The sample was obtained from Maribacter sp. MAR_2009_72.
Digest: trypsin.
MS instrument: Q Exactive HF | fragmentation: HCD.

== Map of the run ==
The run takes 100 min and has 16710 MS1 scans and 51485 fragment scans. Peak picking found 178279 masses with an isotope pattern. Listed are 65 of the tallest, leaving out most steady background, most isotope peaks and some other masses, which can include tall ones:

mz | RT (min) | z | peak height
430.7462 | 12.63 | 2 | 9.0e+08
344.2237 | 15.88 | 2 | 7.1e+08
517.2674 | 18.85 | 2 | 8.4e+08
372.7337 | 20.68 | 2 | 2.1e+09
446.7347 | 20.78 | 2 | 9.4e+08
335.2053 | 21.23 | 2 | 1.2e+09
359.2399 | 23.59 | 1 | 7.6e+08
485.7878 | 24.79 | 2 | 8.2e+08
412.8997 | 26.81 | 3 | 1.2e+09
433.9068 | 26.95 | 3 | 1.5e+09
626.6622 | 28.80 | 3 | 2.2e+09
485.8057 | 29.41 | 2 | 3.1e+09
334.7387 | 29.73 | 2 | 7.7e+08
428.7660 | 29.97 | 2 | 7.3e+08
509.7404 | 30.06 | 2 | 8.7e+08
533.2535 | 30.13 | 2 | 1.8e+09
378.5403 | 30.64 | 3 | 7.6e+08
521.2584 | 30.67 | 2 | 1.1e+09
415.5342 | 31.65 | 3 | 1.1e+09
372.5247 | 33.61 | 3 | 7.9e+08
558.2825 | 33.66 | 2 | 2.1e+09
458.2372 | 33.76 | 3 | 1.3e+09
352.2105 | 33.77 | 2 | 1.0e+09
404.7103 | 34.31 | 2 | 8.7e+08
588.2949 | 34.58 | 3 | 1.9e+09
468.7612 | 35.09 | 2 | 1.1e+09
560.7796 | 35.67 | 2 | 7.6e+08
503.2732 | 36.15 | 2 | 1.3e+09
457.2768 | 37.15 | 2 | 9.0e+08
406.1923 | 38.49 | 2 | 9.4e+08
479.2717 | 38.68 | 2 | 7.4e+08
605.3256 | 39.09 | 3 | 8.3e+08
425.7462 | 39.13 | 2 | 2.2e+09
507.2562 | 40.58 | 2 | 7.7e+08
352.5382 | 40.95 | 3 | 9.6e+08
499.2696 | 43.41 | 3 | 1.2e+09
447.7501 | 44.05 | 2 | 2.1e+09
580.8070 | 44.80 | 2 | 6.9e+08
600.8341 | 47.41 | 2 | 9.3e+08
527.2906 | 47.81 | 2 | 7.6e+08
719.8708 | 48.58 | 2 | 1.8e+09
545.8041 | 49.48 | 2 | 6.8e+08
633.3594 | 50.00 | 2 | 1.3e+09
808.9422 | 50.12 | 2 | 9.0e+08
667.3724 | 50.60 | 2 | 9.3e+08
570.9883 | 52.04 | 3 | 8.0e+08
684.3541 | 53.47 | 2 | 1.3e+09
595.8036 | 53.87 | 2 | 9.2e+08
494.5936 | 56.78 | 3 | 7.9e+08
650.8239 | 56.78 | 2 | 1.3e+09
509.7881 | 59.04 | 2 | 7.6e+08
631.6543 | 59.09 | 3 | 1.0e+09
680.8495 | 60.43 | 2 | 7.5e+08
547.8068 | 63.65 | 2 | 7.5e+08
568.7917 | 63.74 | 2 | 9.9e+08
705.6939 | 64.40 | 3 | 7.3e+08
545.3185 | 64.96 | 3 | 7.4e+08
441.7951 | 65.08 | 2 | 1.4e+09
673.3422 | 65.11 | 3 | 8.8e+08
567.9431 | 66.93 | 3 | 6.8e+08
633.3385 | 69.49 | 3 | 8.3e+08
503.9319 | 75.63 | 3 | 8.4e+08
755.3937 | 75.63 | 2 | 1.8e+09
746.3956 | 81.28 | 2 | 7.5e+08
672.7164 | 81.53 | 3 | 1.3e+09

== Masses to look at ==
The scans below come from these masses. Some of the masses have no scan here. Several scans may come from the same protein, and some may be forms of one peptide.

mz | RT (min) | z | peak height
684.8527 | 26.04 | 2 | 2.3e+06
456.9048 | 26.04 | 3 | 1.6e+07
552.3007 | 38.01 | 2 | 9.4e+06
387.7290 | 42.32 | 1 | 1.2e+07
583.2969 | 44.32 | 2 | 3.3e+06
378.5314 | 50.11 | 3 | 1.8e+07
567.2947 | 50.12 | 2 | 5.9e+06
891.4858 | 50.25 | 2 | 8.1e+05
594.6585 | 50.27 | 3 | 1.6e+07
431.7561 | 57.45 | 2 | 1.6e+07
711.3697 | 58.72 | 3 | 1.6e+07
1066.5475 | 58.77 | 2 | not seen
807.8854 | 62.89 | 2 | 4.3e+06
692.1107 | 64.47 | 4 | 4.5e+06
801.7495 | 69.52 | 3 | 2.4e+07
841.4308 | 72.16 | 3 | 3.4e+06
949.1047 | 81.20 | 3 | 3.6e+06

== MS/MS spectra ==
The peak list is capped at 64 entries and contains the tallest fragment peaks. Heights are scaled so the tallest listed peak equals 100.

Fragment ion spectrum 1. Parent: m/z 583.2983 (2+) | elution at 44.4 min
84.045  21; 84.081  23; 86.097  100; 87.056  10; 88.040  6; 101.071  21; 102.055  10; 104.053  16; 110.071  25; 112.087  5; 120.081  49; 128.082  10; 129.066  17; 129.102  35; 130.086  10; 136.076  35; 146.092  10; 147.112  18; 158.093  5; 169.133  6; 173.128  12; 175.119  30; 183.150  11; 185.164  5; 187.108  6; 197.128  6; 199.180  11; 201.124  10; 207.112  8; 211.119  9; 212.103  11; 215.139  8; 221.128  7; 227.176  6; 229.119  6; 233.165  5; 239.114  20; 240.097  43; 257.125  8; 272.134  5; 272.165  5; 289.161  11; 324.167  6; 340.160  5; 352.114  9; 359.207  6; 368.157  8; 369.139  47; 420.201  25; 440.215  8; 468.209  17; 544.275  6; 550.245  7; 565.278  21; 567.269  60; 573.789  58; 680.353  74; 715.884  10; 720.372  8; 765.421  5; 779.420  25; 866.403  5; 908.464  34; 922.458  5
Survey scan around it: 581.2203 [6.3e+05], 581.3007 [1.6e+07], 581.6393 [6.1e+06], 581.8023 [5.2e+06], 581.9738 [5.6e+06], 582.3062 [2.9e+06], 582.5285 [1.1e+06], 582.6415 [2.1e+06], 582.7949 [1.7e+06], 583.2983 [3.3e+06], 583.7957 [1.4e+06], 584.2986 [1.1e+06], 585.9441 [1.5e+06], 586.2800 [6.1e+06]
Fragment matches: imm(E-H2O) (84.045), imm(L/I) (86.097), imm(N) (87.056), a1 (101.071), imm(E) (102.055), imm(M) (104.053), imm(R-NH3) (112.087), imm(F) (120.081), y1-NH3 (158.093), y1 (175.119), internal EV-CO (201.124), internal EV (229.119), b2-H2O (239.114), b2-NH3 (240.097), b2 (257.125), y2-NH3 (272.134), y2 (289.161), b3-H2O (368.157), b3-NH3 (369.139), y3 (420.201), b4-NH3 (468.209), y4-NH3 (550.245), y4 (567.269), precursor-H2O^2+ (573.789), y5 (680.353), y6 (779.420), y7 (908.464)
Likeliest peptide: QQEVLFMNR isolated at M+1
Assignment confidence: very strong, 99%
Not ruled out: none in contention
Protein: Nucleoid associated protein NdpA (SAMN05192540_2257, A0A1H4PG28, Maribacter dokdonensis)

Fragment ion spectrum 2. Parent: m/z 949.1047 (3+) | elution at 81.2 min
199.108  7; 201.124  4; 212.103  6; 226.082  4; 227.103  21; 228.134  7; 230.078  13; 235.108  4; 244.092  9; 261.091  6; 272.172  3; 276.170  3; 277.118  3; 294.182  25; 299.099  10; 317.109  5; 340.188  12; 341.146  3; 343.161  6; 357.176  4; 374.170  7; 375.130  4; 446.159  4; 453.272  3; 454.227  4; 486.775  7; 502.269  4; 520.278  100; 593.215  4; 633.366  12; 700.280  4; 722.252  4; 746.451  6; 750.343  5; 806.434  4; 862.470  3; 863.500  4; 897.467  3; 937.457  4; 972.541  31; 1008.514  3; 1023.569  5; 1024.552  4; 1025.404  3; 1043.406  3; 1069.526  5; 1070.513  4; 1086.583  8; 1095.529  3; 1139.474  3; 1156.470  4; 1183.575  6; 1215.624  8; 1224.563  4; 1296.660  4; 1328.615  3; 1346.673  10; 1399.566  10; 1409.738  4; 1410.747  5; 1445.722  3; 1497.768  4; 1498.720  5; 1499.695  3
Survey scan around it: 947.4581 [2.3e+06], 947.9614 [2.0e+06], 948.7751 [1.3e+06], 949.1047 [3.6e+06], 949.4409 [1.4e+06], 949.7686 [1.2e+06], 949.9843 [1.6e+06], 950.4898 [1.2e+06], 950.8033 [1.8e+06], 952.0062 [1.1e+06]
Fragment matches: internal PE-CO (199.108), internal NP (212.103), internal NE-H2O (226.082), internal PE (227.103), internal LN (228.134), b2 (230.078), internal SF (235.108), internal NE (244.092), internal ME (261.091), y2-H2O (276.170), internal FE (277.118), y2 (294.182), b3-H2O (299.099), b3 (317.109), internal PEL (340.188), internal ENP (341.146), internal NEV (343.161), internal LNE (357.176), internal PEF (374.170), b4-H2O (446.159), internal PELI (453.272), internal NPEL (454.227), y8^2+ (486.775), y4-H2O (502.269), y4 (520.278), b5 (593.215), y5 (633.366), b6 (722.252), y6 (746.451), y8 (972.541), b9-H2O (1025.404), b9 (1043.406), y9 (1086.583), b10-NH3 (1139.474), b10 (1156.470), y10 (1215.624), y11 (1346.673), b12 (1399.566), y12 (1445.722)
Likeliest peptide: NDSFEESSFLNEVMENPELIPEFK isolated at M+1
Assignment confidence: very strong, 99%
Not ruled out: none in contention
Protein: Nucleoid associated protein NdpA (SAMN05192540_2257, A0A1H4PG28, Maribacter dokdonensis)

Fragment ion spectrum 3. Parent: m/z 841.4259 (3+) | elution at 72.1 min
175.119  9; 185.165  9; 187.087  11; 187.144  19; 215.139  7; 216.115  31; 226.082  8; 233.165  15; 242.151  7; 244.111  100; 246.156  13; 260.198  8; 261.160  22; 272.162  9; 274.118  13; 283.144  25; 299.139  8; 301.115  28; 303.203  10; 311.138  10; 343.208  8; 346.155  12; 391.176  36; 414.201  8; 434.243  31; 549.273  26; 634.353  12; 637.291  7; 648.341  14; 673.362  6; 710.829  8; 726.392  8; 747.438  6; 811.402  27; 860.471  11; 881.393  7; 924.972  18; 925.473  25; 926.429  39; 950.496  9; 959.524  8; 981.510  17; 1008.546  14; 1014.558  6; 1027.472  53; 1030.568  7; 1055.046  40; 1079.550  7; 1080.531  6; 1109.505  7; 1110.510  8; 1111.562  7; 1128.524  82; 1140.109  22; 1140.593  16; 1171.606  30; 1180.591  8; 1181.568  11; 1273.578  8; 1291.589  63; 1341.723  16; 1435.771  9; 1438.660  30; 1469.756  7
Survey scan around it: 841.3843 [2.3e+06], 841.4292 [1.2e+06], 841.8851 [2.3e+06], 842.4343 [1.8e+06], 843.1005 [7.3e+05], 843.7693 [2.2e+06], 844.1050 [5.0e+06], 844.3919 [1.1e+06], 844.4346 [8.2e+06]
Fragment matches: y3^2+ (187.144), b2-H2O (226.082), y2 (260.198), b3 (301.115), b4 (414.201), y16^2+ (924.972), y16^2+ iso1 (925.473), y17^2+ (981.510), y18^2+ (1055.046), y20^2+ (1140.109)
Likeliest peptide: NEGIFLSEEPFRLNDETTGLLK
Assignment confidence: moderate, 80%
Not ruled out: none in contention
Protein: Nucleoid associated protein NdpA (SAMN05192540_2257, A0A1H4PG28, Maribacter dokdonensis), if the peptide is right

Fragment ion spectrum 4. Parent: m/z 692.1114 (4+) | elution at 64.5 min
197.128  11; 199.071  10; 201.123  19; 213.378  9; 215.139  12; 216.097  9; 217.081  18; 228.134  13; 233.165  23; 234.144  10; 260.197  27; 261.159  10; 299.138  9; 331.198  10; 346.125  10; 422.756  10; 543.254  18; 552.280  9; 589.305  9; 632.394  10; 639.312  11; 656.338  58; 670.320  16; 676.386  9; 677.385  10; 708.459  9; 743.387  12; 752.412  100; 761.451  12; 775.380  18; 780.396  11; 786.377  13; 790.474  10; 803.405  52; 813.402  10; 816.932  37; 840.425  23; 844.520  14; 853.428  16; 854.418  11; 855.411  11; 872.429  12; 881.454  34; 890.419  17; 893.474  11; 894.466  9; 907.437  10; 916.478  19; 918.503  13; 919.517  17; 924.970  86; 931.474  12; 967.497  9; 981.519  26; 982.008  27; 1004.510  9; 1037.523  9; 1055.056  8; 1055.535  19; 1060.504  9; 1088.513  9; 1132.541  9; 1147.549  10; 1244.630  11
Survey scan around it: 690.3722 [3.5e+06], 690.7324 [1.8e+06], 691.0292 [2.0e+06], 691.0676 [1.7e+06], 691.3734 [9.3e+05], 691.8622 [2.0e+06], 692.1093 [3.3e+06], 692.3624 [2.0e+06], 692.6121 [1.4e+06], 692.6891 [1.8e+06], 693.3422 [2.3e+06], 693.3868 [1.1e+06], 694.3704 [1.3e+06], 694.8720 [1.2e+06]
Fragment matches: internal SE-H2O (199.071), internal LS (201.123), internal SE (217.081), internal LN (228.134), internal IF-CO (233.165), y2 (260.197), internal IF (261.159), internal SEE (346.125), b5 (543.254), y6 (632.394), b6-NH3 (639.312), b6 (656.338), internal PFRLND (743.387), y13^2+ (752.412), y7 (761.451), b7-NH3 (786.377), b7 (803.405), y14^2+ (816.932), y15^2+ (881.454), b8 (916.478), y16^2+ (924.970), y17^2+ (981.519), y18^2+ (1055.056)
Likeliest peptide: NKNEGIFLSEEPFRLNDETTGLLK isolated at M+1
Assignment confidence: strong, 90%
Not ruled out: none in contention
Protein: Nucleoid associated protein NdpA (SAMN05192540_2257, A0A1H4PG28, Maribacter dokdonensis)

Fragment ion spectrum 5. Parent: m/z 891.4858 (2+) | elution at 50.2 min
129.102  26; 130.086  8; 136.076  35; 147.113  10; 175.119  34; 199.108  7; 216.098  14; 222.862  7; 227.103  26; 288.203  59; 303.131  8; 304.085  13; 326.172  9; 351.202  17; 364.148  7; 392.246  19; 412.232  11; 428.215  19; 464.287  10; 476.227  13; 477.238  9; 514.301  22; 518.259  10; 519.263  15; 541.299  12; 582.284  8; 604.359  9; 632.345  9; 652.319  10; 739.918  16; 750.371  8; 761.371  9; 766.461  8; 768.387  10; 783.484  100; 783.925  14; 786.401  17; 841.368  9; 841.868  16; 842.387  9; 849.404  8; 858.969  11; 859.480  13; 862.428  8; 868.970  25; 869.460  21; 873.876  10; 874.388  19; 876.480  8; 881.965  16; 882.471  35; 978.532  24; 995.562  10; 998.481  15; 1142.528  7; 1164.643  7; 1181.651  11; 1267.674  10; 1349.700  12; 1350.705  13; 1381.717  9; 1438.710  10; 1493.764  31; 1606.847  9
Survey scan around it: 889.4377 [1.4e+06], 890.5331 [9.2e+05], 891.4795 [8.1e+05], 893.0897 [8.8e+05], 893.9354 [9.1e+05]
Fragment matches: y1 (175.119), internal PE-CO (199.108), b2 (216.098), internal PE (227.103), y2 (288.203), b3 (303.131), internal PDI (326.172), y4 (514.301), b6-H2O (582.284), y13^2+ (739.918), y6-NH3 (766.461), b8-H2O (768.387), y6 (783.484), b8 (786.401), precursor-NH3^2+ (882.471), y8-NH3 (978.532), y8 (995.562), b10 (998.481), y10-NH3 (1164.643), b12 (1267.674), b14 (1493.764), b15 (1606.847)
Likeliest peptide: TNSPSISVPDIRPEIR isolated at M+1
Assignment confidence: very strong, 99%
Not ruled out: none in contention

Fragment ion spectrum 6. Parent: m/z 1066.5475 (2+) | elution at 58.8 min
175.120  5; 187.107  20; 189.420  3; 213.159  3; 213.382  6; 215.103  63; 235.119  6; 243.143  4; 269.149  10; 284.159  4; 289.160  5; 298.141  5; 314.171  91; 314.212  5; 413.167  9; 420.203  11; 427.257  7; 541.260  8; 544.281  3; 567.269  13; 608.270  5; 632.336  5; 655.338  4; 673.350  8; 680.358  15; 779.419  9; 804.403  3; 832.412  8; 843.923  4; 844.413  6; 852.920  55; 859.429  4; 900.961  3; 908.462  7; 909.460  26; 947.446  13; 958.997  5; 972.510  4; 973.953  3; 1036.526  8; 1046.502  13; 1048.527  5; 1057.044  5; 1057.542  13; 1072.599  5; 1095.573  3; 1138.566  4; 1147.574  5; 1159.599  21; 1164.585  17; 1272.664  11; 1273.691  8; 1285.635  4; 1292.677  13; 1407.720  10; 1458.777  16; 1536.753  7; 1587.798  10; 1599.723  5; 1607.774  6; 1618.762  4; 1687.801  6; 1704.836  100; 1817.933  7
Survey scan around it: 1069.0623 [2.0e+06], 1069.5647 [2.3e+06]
Fragment matches: y1 (175.120), a2 (187.107), internal VL (213.159), b2 (215.103), y2 (289.160), internal PAE (298.141), b3 (314.171), internal PAED (413.167), y3 (420.203), b4 (427.257), internal PAEDK (541.260), y4 (567.269), y5 (680.358), y6 (779.419), y13^2+ (804.403), y14-H2O^2+ (843.923), y14-NH3^2+ (844.413), y14^2+ (852.920), y15-NH3^2+ (900.961), y7 (908.462), y15^2+ (909.460), y16^2+ (958.997), y8 (1036.526), precursor-H2O^2+ (1057.044), precursor-NH3^2+ (1057.542), b10 (1095.573), y9-NH3 (1147.574), y9 (1164.585), y10 (1292.677), y11 (1407.720), y12 (1536.753), y13 (1607.774), y14-NH3 (1687.801), y14 (1704.836), y15 (1817.933)
Likeliest peptide: DVVLPAEDKQQEVLFMNR isolated at M+1
Assignment confidence: very strong, 99%
Not ruled out: none in contention
Protein: Nucleoid associated protein NdpA (SAMN05192540_2257, A0A1H4PG28, Maribacter dokdonensis)

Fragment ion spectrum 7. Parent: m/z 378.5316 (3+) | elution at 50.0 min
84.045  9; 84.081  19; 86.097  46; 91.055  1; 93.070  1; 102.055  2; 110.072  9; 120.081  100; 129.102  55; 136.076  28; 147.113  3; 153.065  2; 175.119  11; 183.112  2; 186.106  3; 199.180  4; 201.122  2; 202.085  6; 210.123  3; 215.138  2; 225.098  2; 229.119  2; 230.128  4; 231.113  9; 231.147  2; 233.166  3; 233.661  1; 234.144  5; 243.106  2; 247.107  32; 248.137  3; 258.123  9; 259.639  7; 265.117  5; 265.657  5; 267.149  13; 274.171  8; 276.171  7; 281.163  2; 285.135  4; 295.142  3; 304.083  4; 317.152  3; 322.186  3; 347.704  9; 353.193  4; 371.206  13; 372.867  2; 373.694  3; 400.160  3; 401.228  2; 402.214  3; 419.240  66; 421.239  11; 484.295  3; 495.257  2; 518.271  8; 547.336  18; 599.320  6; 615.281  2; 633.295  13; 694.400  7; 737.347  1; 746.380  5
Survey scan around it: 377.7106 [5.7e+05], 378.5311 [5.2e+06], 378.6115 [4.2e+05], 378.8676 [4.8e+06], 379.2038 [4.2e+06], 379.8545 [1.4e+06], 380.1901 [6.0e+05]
Fragment matches: imm(E-H2O) (84.045), imm(K-NH3) (84.081), a1 (102.055), imm(F) (120.081), imm(Y) (136.076), y1 (175.119), y3^2+ (210.123), a2 (265.117), y4-NH3^2+ (265.657), internal FF-CO (267.149), y4^2+ (274.171), internal FK (276.171), y6^3+ (281.163), internal FF (295.142), y2 (322.186), y5^2+ (347.704), y3-H2O (401.228), y3-NH3 (402.214), y3 (419.240), y6^2+ (421.239), y4 (547.336), y5 (694.400)
Likeliest peptide: EYFFKPFR
Assignment confidence: very strong, 99%
Not ruled out: none in contention
Protein: Nucleoid associated protein NdpA (SAMN05192540_2257, A0A1H4PG28, Maribacter dokdonensis)
Likely co-fragmented peptide: QFILDFHSK [z=3] - y1 (147.113), y2 (234.144), y3 (371.206), y4 (518.271), y5 (633.295), y6 (746.380)

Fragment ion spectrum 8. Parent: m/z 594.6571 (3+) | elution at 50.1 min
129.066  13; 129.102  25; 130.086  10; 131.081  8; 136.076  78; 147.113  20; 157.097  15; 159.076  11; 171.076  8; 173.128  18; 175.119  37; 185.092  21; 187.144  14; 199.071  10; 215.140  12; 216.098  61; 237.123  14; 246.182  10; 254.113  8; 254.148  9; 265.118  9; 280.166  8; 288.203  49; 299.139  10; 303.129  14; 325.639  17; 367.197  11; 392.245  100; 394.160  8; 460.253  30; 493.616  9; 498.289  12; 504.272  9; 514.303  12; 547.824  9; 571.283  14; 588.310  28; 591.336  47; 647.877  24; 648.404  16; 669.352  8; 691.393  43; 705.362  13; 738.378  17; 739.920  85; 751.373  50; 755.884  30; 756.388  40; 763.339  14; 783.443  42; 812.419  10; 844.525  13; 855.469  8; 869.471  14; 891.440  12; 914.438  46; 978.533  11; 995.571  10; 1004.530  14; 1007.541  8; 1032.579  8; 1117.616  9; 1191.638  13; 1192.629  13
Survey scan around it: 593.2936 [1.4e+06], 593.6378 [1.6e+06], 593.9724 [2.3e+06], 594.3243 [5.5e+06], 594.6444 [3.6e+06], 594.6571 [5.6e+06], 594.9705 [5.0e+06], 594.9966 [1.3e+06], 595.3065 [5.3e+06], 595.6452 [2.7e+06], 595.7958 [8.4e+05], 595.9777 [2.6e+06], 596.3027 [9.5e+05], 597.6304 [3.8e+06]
Fragment matches: internal SP-CO (157.097), y1 (175.119), internal SP (185.092), b2-NH3 (199.071), b2 (216.098), y2 (288.203), b3 (303.129), y6^2+ (392.245), y13^3+ (493.616), y8^2+ (498.289), y4 (514.303), y9^2+ (547.824), y10^2+ (591.336), y11^2+ (647.877), y12^2+ (691.393), b14-H2O^2+ (738.378), y13^2+ (739.920), y14^2+ (783.443), y8-NH3 (978.533), y8 (995.571)
Likeliest peptide: TNSPSISVPDIRPEIR isolated at M+1
Assignment confidence: very strong, 99%
Not ruled out: none in contention

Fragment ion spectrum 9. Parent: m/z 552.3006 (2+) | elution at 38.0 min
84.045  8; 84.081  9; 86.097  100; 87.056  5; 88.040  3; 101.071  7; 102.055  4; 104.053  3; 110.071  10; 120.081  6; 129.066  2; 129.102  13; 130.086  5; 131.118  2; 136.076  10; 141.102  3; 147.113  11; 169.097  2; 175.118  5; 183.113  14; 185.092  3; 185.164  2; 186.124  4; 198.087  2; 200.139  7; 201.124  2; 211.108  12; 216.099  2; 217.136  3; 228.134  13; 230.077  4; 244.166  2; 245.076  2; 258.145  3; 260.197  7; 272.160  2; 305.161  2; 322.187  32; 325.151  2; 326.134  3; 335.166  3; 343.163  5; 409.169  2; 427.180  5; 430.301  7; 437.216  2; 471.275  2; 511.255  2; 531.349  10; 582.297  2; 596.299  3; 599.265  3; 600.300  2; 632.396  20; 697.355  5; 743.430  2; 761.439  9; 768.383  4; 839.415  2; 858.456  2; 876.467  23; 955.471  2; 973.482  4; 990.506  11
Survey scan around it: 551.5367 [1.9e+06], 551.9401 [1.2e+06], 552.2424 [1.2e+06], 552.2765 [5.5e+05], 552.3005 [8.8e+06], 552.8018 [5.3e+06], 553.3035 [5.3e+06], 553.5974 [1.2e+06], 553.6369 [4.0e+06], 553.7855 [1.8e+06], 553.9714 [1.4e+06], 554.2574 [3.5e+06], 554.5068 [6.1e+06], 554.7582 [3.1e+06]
Fragment matches: imm(E-H2O) (84.045), imm(K-NH3) (84.081), imm(L/I) (86.097), imm(N) (87.056), imm(D) (88.040), imm(E) (102.055), y1-H2O (129.102), y1-NH3 (130.086), y1 (147.113), a2 (200.139), b2-NH3 (211.108), b2 (228.134), internal ND (230.077), internal DE (245.076), y2 (260.197), internal TGL (272.160), b3-H2O (325.151), b3-NH3 (326.134), b3 (343.163), y4 (430.301), y5 (531.349), y6 (632.396), y7-H2O (743.430), y7 (761.439), y8-H2O (858.456), y8 (876.467), y9-NH3 (973.482), y9 (990.506)
Likeliest peptide: LNDETTGLLK
Assignment confidence: very strong, 99%
Not ruled out: none in contention
Protein: Nucleoid associated protein NdpA (SAMN05192540_2257, A0A1H4PG28, Maribacter dokdonensis)

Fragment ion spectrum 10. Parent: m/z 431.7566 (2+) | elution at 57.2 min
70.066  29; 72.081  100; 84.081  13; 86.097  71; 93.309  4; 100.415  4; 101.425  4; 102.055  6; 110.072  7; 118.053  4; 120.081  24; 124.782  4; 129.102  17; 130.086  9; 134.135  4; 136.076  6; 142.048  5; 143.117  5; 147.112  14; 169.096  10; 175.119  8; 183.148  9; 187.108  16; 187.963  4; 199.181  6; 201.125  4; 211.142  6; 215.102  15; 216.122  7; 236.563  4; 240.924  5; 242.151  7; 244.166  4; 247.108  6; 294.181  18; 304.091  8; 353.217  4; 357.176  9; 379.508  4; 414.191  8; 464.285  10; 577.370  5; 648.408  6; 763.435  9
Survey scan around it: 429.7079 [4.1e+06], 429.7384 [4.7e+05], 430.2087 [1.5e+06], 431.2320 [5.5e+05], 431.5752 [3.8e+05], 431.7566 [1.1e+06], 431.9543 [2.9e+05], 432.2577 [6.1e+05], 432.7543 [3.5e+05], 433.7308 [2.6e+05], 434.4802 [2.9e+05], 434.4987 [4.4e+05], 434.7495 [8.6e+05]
Fragment matches: imm(V) (72.081), imm(K-NH3) (84.081), imm(L/I) (86.097), imm(F) (120.081), y1-H2O (129.102), y1-NH3 (130.086), y1 (147.112), a2 (187.108), b2 (215.102), internal AIG (242.151), y2 (294.181), internal DAIG (357.176), y4 (464.285), y5 (577.370), y6 (648.408), y7 (763.435)
Likeliest peptide: VDAIGIFK
Assignment confidence: weak, 50%
Not ruled out: VDALGIFK, weak, 50%
I/L variants: identical fragment masses.
Protein: Nucleoid associated protein NdpA (SAMN05192540_2257, A0A1H4PG28, Maribacter dokdonensis)

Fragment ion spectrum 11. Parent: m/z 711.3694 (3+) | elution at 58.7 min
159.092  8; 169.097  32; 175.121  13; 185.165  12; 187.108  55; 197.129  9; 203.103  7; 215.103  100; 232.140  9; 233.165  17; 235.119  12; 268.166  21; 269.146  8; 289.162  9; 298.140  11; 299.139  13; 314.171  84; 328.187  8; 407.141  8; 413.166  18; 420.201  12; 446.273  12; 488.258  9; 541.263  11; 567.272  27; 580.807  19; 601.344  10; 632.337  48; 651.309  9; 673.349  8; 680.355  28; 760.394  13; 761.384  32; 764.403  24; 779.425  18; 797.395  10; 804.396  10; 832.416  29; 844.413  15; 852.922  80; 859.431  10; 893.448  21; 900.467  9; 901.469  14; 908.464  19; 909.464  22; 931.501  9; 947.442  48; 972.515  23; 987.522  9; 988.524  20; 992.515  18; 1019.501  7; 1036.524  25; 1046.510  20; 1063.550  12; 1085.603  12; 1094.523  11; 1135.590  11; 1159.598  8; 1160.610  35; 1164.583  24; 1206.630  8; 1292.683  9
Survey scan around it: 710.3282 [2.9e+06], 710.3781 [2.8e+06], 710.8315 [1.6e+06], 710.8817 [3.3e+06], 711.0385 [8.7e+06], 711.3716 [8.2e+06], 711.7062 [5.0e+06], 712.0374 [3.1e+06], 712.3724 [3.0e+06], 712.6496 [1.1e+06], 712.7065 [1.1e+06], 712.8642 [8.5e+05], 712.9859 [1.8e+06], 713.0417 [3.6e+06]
Fragment matches: internal PA (169.097), y1 (175.121), a2 (187.108), b2 (215.103), y2 (289.162), internal PAE (298.140), b3 (314.171), internal PAED (413.166), y3 (420.201), internal PAEDK (541.263), y4 (567.272), y5 (680.355), y6 (779.425), y13^2+ (804.396), y14-NH3^2+ (844.413), y14^2+ (852.922), y15-H2O^2+ (900.467), y7 (908.464), y15^2+ (909.464), y8-NH3 (1019.501), y8 (1036.524), y9 (1164.583), y10 (1292.683)
Likeliest peptide: DVVLPAEDKQQEVLFMNR isolated at M+1
Assignment confidence: very strong, 99%
Not ruled out: none in contention
Protein: Nucleoid associated protein NdpA (SAMN05192540_2257, A0A1H4PG28, Maribacter dokdonensis)

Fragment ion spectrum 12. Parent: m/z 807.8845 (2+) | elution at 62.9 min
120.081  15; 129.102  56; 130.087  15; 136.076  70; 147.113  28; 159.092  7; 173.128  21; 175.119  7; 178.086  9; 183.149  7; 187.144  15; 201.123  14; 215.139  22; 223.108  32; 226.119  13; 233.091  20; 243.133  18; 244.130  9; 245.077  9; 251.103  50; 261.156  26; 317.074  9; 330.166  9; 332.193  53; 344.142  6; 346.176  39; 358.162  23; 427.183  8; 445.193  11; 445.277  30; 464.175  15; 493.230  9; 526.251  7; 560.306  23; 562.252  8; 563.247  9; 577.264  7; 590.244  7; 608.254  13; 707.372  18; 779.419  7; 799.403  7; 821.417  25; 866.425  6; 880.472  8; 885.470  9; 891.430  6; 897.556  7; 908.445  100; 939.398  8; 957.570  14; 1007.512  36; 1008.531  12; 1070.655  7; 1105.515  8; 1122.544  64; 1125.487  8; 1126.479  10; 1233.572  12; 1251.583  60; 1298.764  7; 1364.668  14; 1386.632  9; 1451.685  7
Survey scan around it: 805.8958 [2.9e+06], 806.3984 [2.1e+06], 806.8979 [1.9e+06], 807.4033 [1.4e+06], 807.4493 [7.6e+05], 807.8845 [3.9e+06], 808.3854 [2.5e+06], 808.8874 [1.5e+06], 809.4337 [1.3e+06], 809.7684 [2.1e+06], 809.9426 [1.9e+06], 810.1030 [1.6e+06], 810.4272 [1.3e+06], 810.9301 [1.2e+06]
Fragment matches: imm(F) (120.081), y1-H2O (129.102), y1-NH3 (130.087), imm(Y) (136.076), y1 (147.113), internal SI-CO (173.128), internal SI (201.123), internal IE-CO (215.139), a2 (223.108), b2-H2O (233.091), internal IE (243.133), y2-NH3 (244.130), internal ED (245.077), b2 (251.103), y2 (261.156), internal SIE (330.166), y3 (332.193), internal EDV (344.142), b3-H2O (346.176), internal IED (358.162), internal SIED (445.193), y4 (445.277), internal SNFD (464.175), b4 (493.230), y5 (560.306), b5-H2O (590.244), b5 (608.254), y6 (707.372), y7 (821.417), y8-NH3 (891.430), y8 (908.445), y9 (1007.512), y10-NH3 (1105.515), y10 (1122.544), y11-H2O (1233.572), y11 (1251.583), y12 (1364.668), y13 (1451.685)
Likeliest peptide: YSIEDVSNFDIANK
Assignment confidence: very strong, 99%
Not ruled out: none in contention
Protein: a variant or close relative of Nucleoid associated protein NdpA (SAMN05192540_2257, A0A1H4PG28, Maribacter dokdonensis)

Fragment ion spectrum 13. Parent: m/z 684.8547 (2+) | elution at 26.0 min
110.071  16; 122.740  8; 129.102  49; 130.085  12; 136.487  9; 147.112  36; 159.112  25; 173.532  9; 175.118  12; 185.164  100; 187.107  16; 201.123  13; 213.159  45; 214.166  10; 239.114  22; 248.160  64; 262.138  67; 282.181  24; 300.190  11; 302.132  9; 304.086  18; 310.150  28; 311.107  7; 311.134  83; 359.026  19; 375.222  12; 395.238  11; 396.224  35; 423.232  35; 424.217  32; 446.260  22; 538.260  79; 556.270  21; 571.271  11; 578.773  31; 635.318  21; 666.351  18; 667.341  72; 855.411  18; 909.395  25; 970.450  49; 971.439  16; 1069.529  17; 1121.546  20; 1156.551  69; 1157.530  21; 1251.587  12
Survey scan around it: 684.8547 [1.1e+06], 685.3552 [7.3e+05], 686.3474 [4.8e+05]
Fragment matches: y1-H2O (129.102), y1-NH3 (130.085), y1 (147.112), a2 (185.164), b2 (213.159), y2 (248.160), b3-H2O (282.181), b3 (300.190), internal SVD (302.132), y10^2+ (578.773), y11^2+ (635.318), y7 (855.411), y8 (970.450), y9 (1069.529), b10 (1121.546), y10 (1156.551)
Likeliest peptide: VLSVDSNKYDTK
Assignment confidence: very strong, 99%
Not ruled out: none in contention
Protein: Nucleoid associated protein NdpA (SAMN05192540_2257, A0A1H4PG28, Maribacter dokdonensis)

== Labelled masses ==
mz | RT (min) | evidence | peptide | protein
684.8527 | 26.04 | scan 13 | VLSVDSNKYDTK | Nucleoid associated protein NdpA (A0A1H4PG28)
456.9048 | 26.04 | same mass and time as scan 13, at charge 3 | VLSVDSNKYDTK | Nucleoid associated protein NdpA (A0A1H4PG28)
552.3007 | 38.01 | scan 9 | LNDETTGLLK | Nucleoid associated protein NdpA (A0A1H4PG28)
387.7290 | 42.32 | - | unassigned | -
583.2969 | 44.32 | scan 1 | QQEVLFMNR isolated at M+1 | Nucleoid associated protein NdpA (A0A1H4PG28)
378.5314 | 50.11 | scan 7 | EYFFKPFR | Nucleoid associated protein NdpA (A0A1H4PG28)
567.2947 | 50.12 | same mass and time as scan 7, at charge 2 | EYFFKPFR | Nucleoid associated protein NdpA (A0A1H4PG28)
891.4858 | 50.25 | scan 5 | TNSPSISVPDIRPEIR isolated at M+1 | -
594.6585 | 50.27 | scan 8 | TNSPSISVPDIRPEIR isolated at M+1 | -
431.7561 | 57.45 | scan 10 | VDAIGIFK (I or L uncertain) | Nucleoid associated protein NdpA (A0A1H4PG28)
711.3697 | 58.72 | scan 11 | DVVLPAEDKQQEVLFMNR isolated at M+1 | Nucleoid associated protein NdpA (A0A1H4PG28)
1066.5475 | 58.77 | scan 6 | DVVLPAEDKQQEVLFMNR isolated at M+1 | Nucleoid associated protein NdpA (A0A1H4PG28)
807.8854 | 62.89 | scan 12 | YSIEDVSNFDIANK | a variant or close relative of Nucleoid associated protein NdpA (A0A1H4PG28)
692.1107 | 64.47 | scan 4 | NKNEGIFLSEEPFRLNDETTGLLK isolated at M+1 | Nucleoid associated protein NdpA (A0A1H4PG28)
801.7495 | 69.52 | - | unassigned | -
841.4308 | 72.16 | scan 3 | NEGIFLSEEPFRLNDETTGLLK (uncertain) | Nucleoid associated protein NdpA (A0A1H4PG28), if the peptide is right
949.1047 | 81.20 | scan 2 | NDSFEESSFLNEVMENPELIPEFK isolated at M+1 | Nucleoid associated protein NdpA (A0A1H4PG28)

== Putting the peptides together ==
- Scans 1, 2, 4, 6, 7, 9, 10, 11, 12 and 13: 9 peptides of Nucleoid associated protein NdpA (SAMN05192540_2257, A0A1H4PG28, Maribacter dokdonensis) or of its close relatives. Scan 3 may belong here too.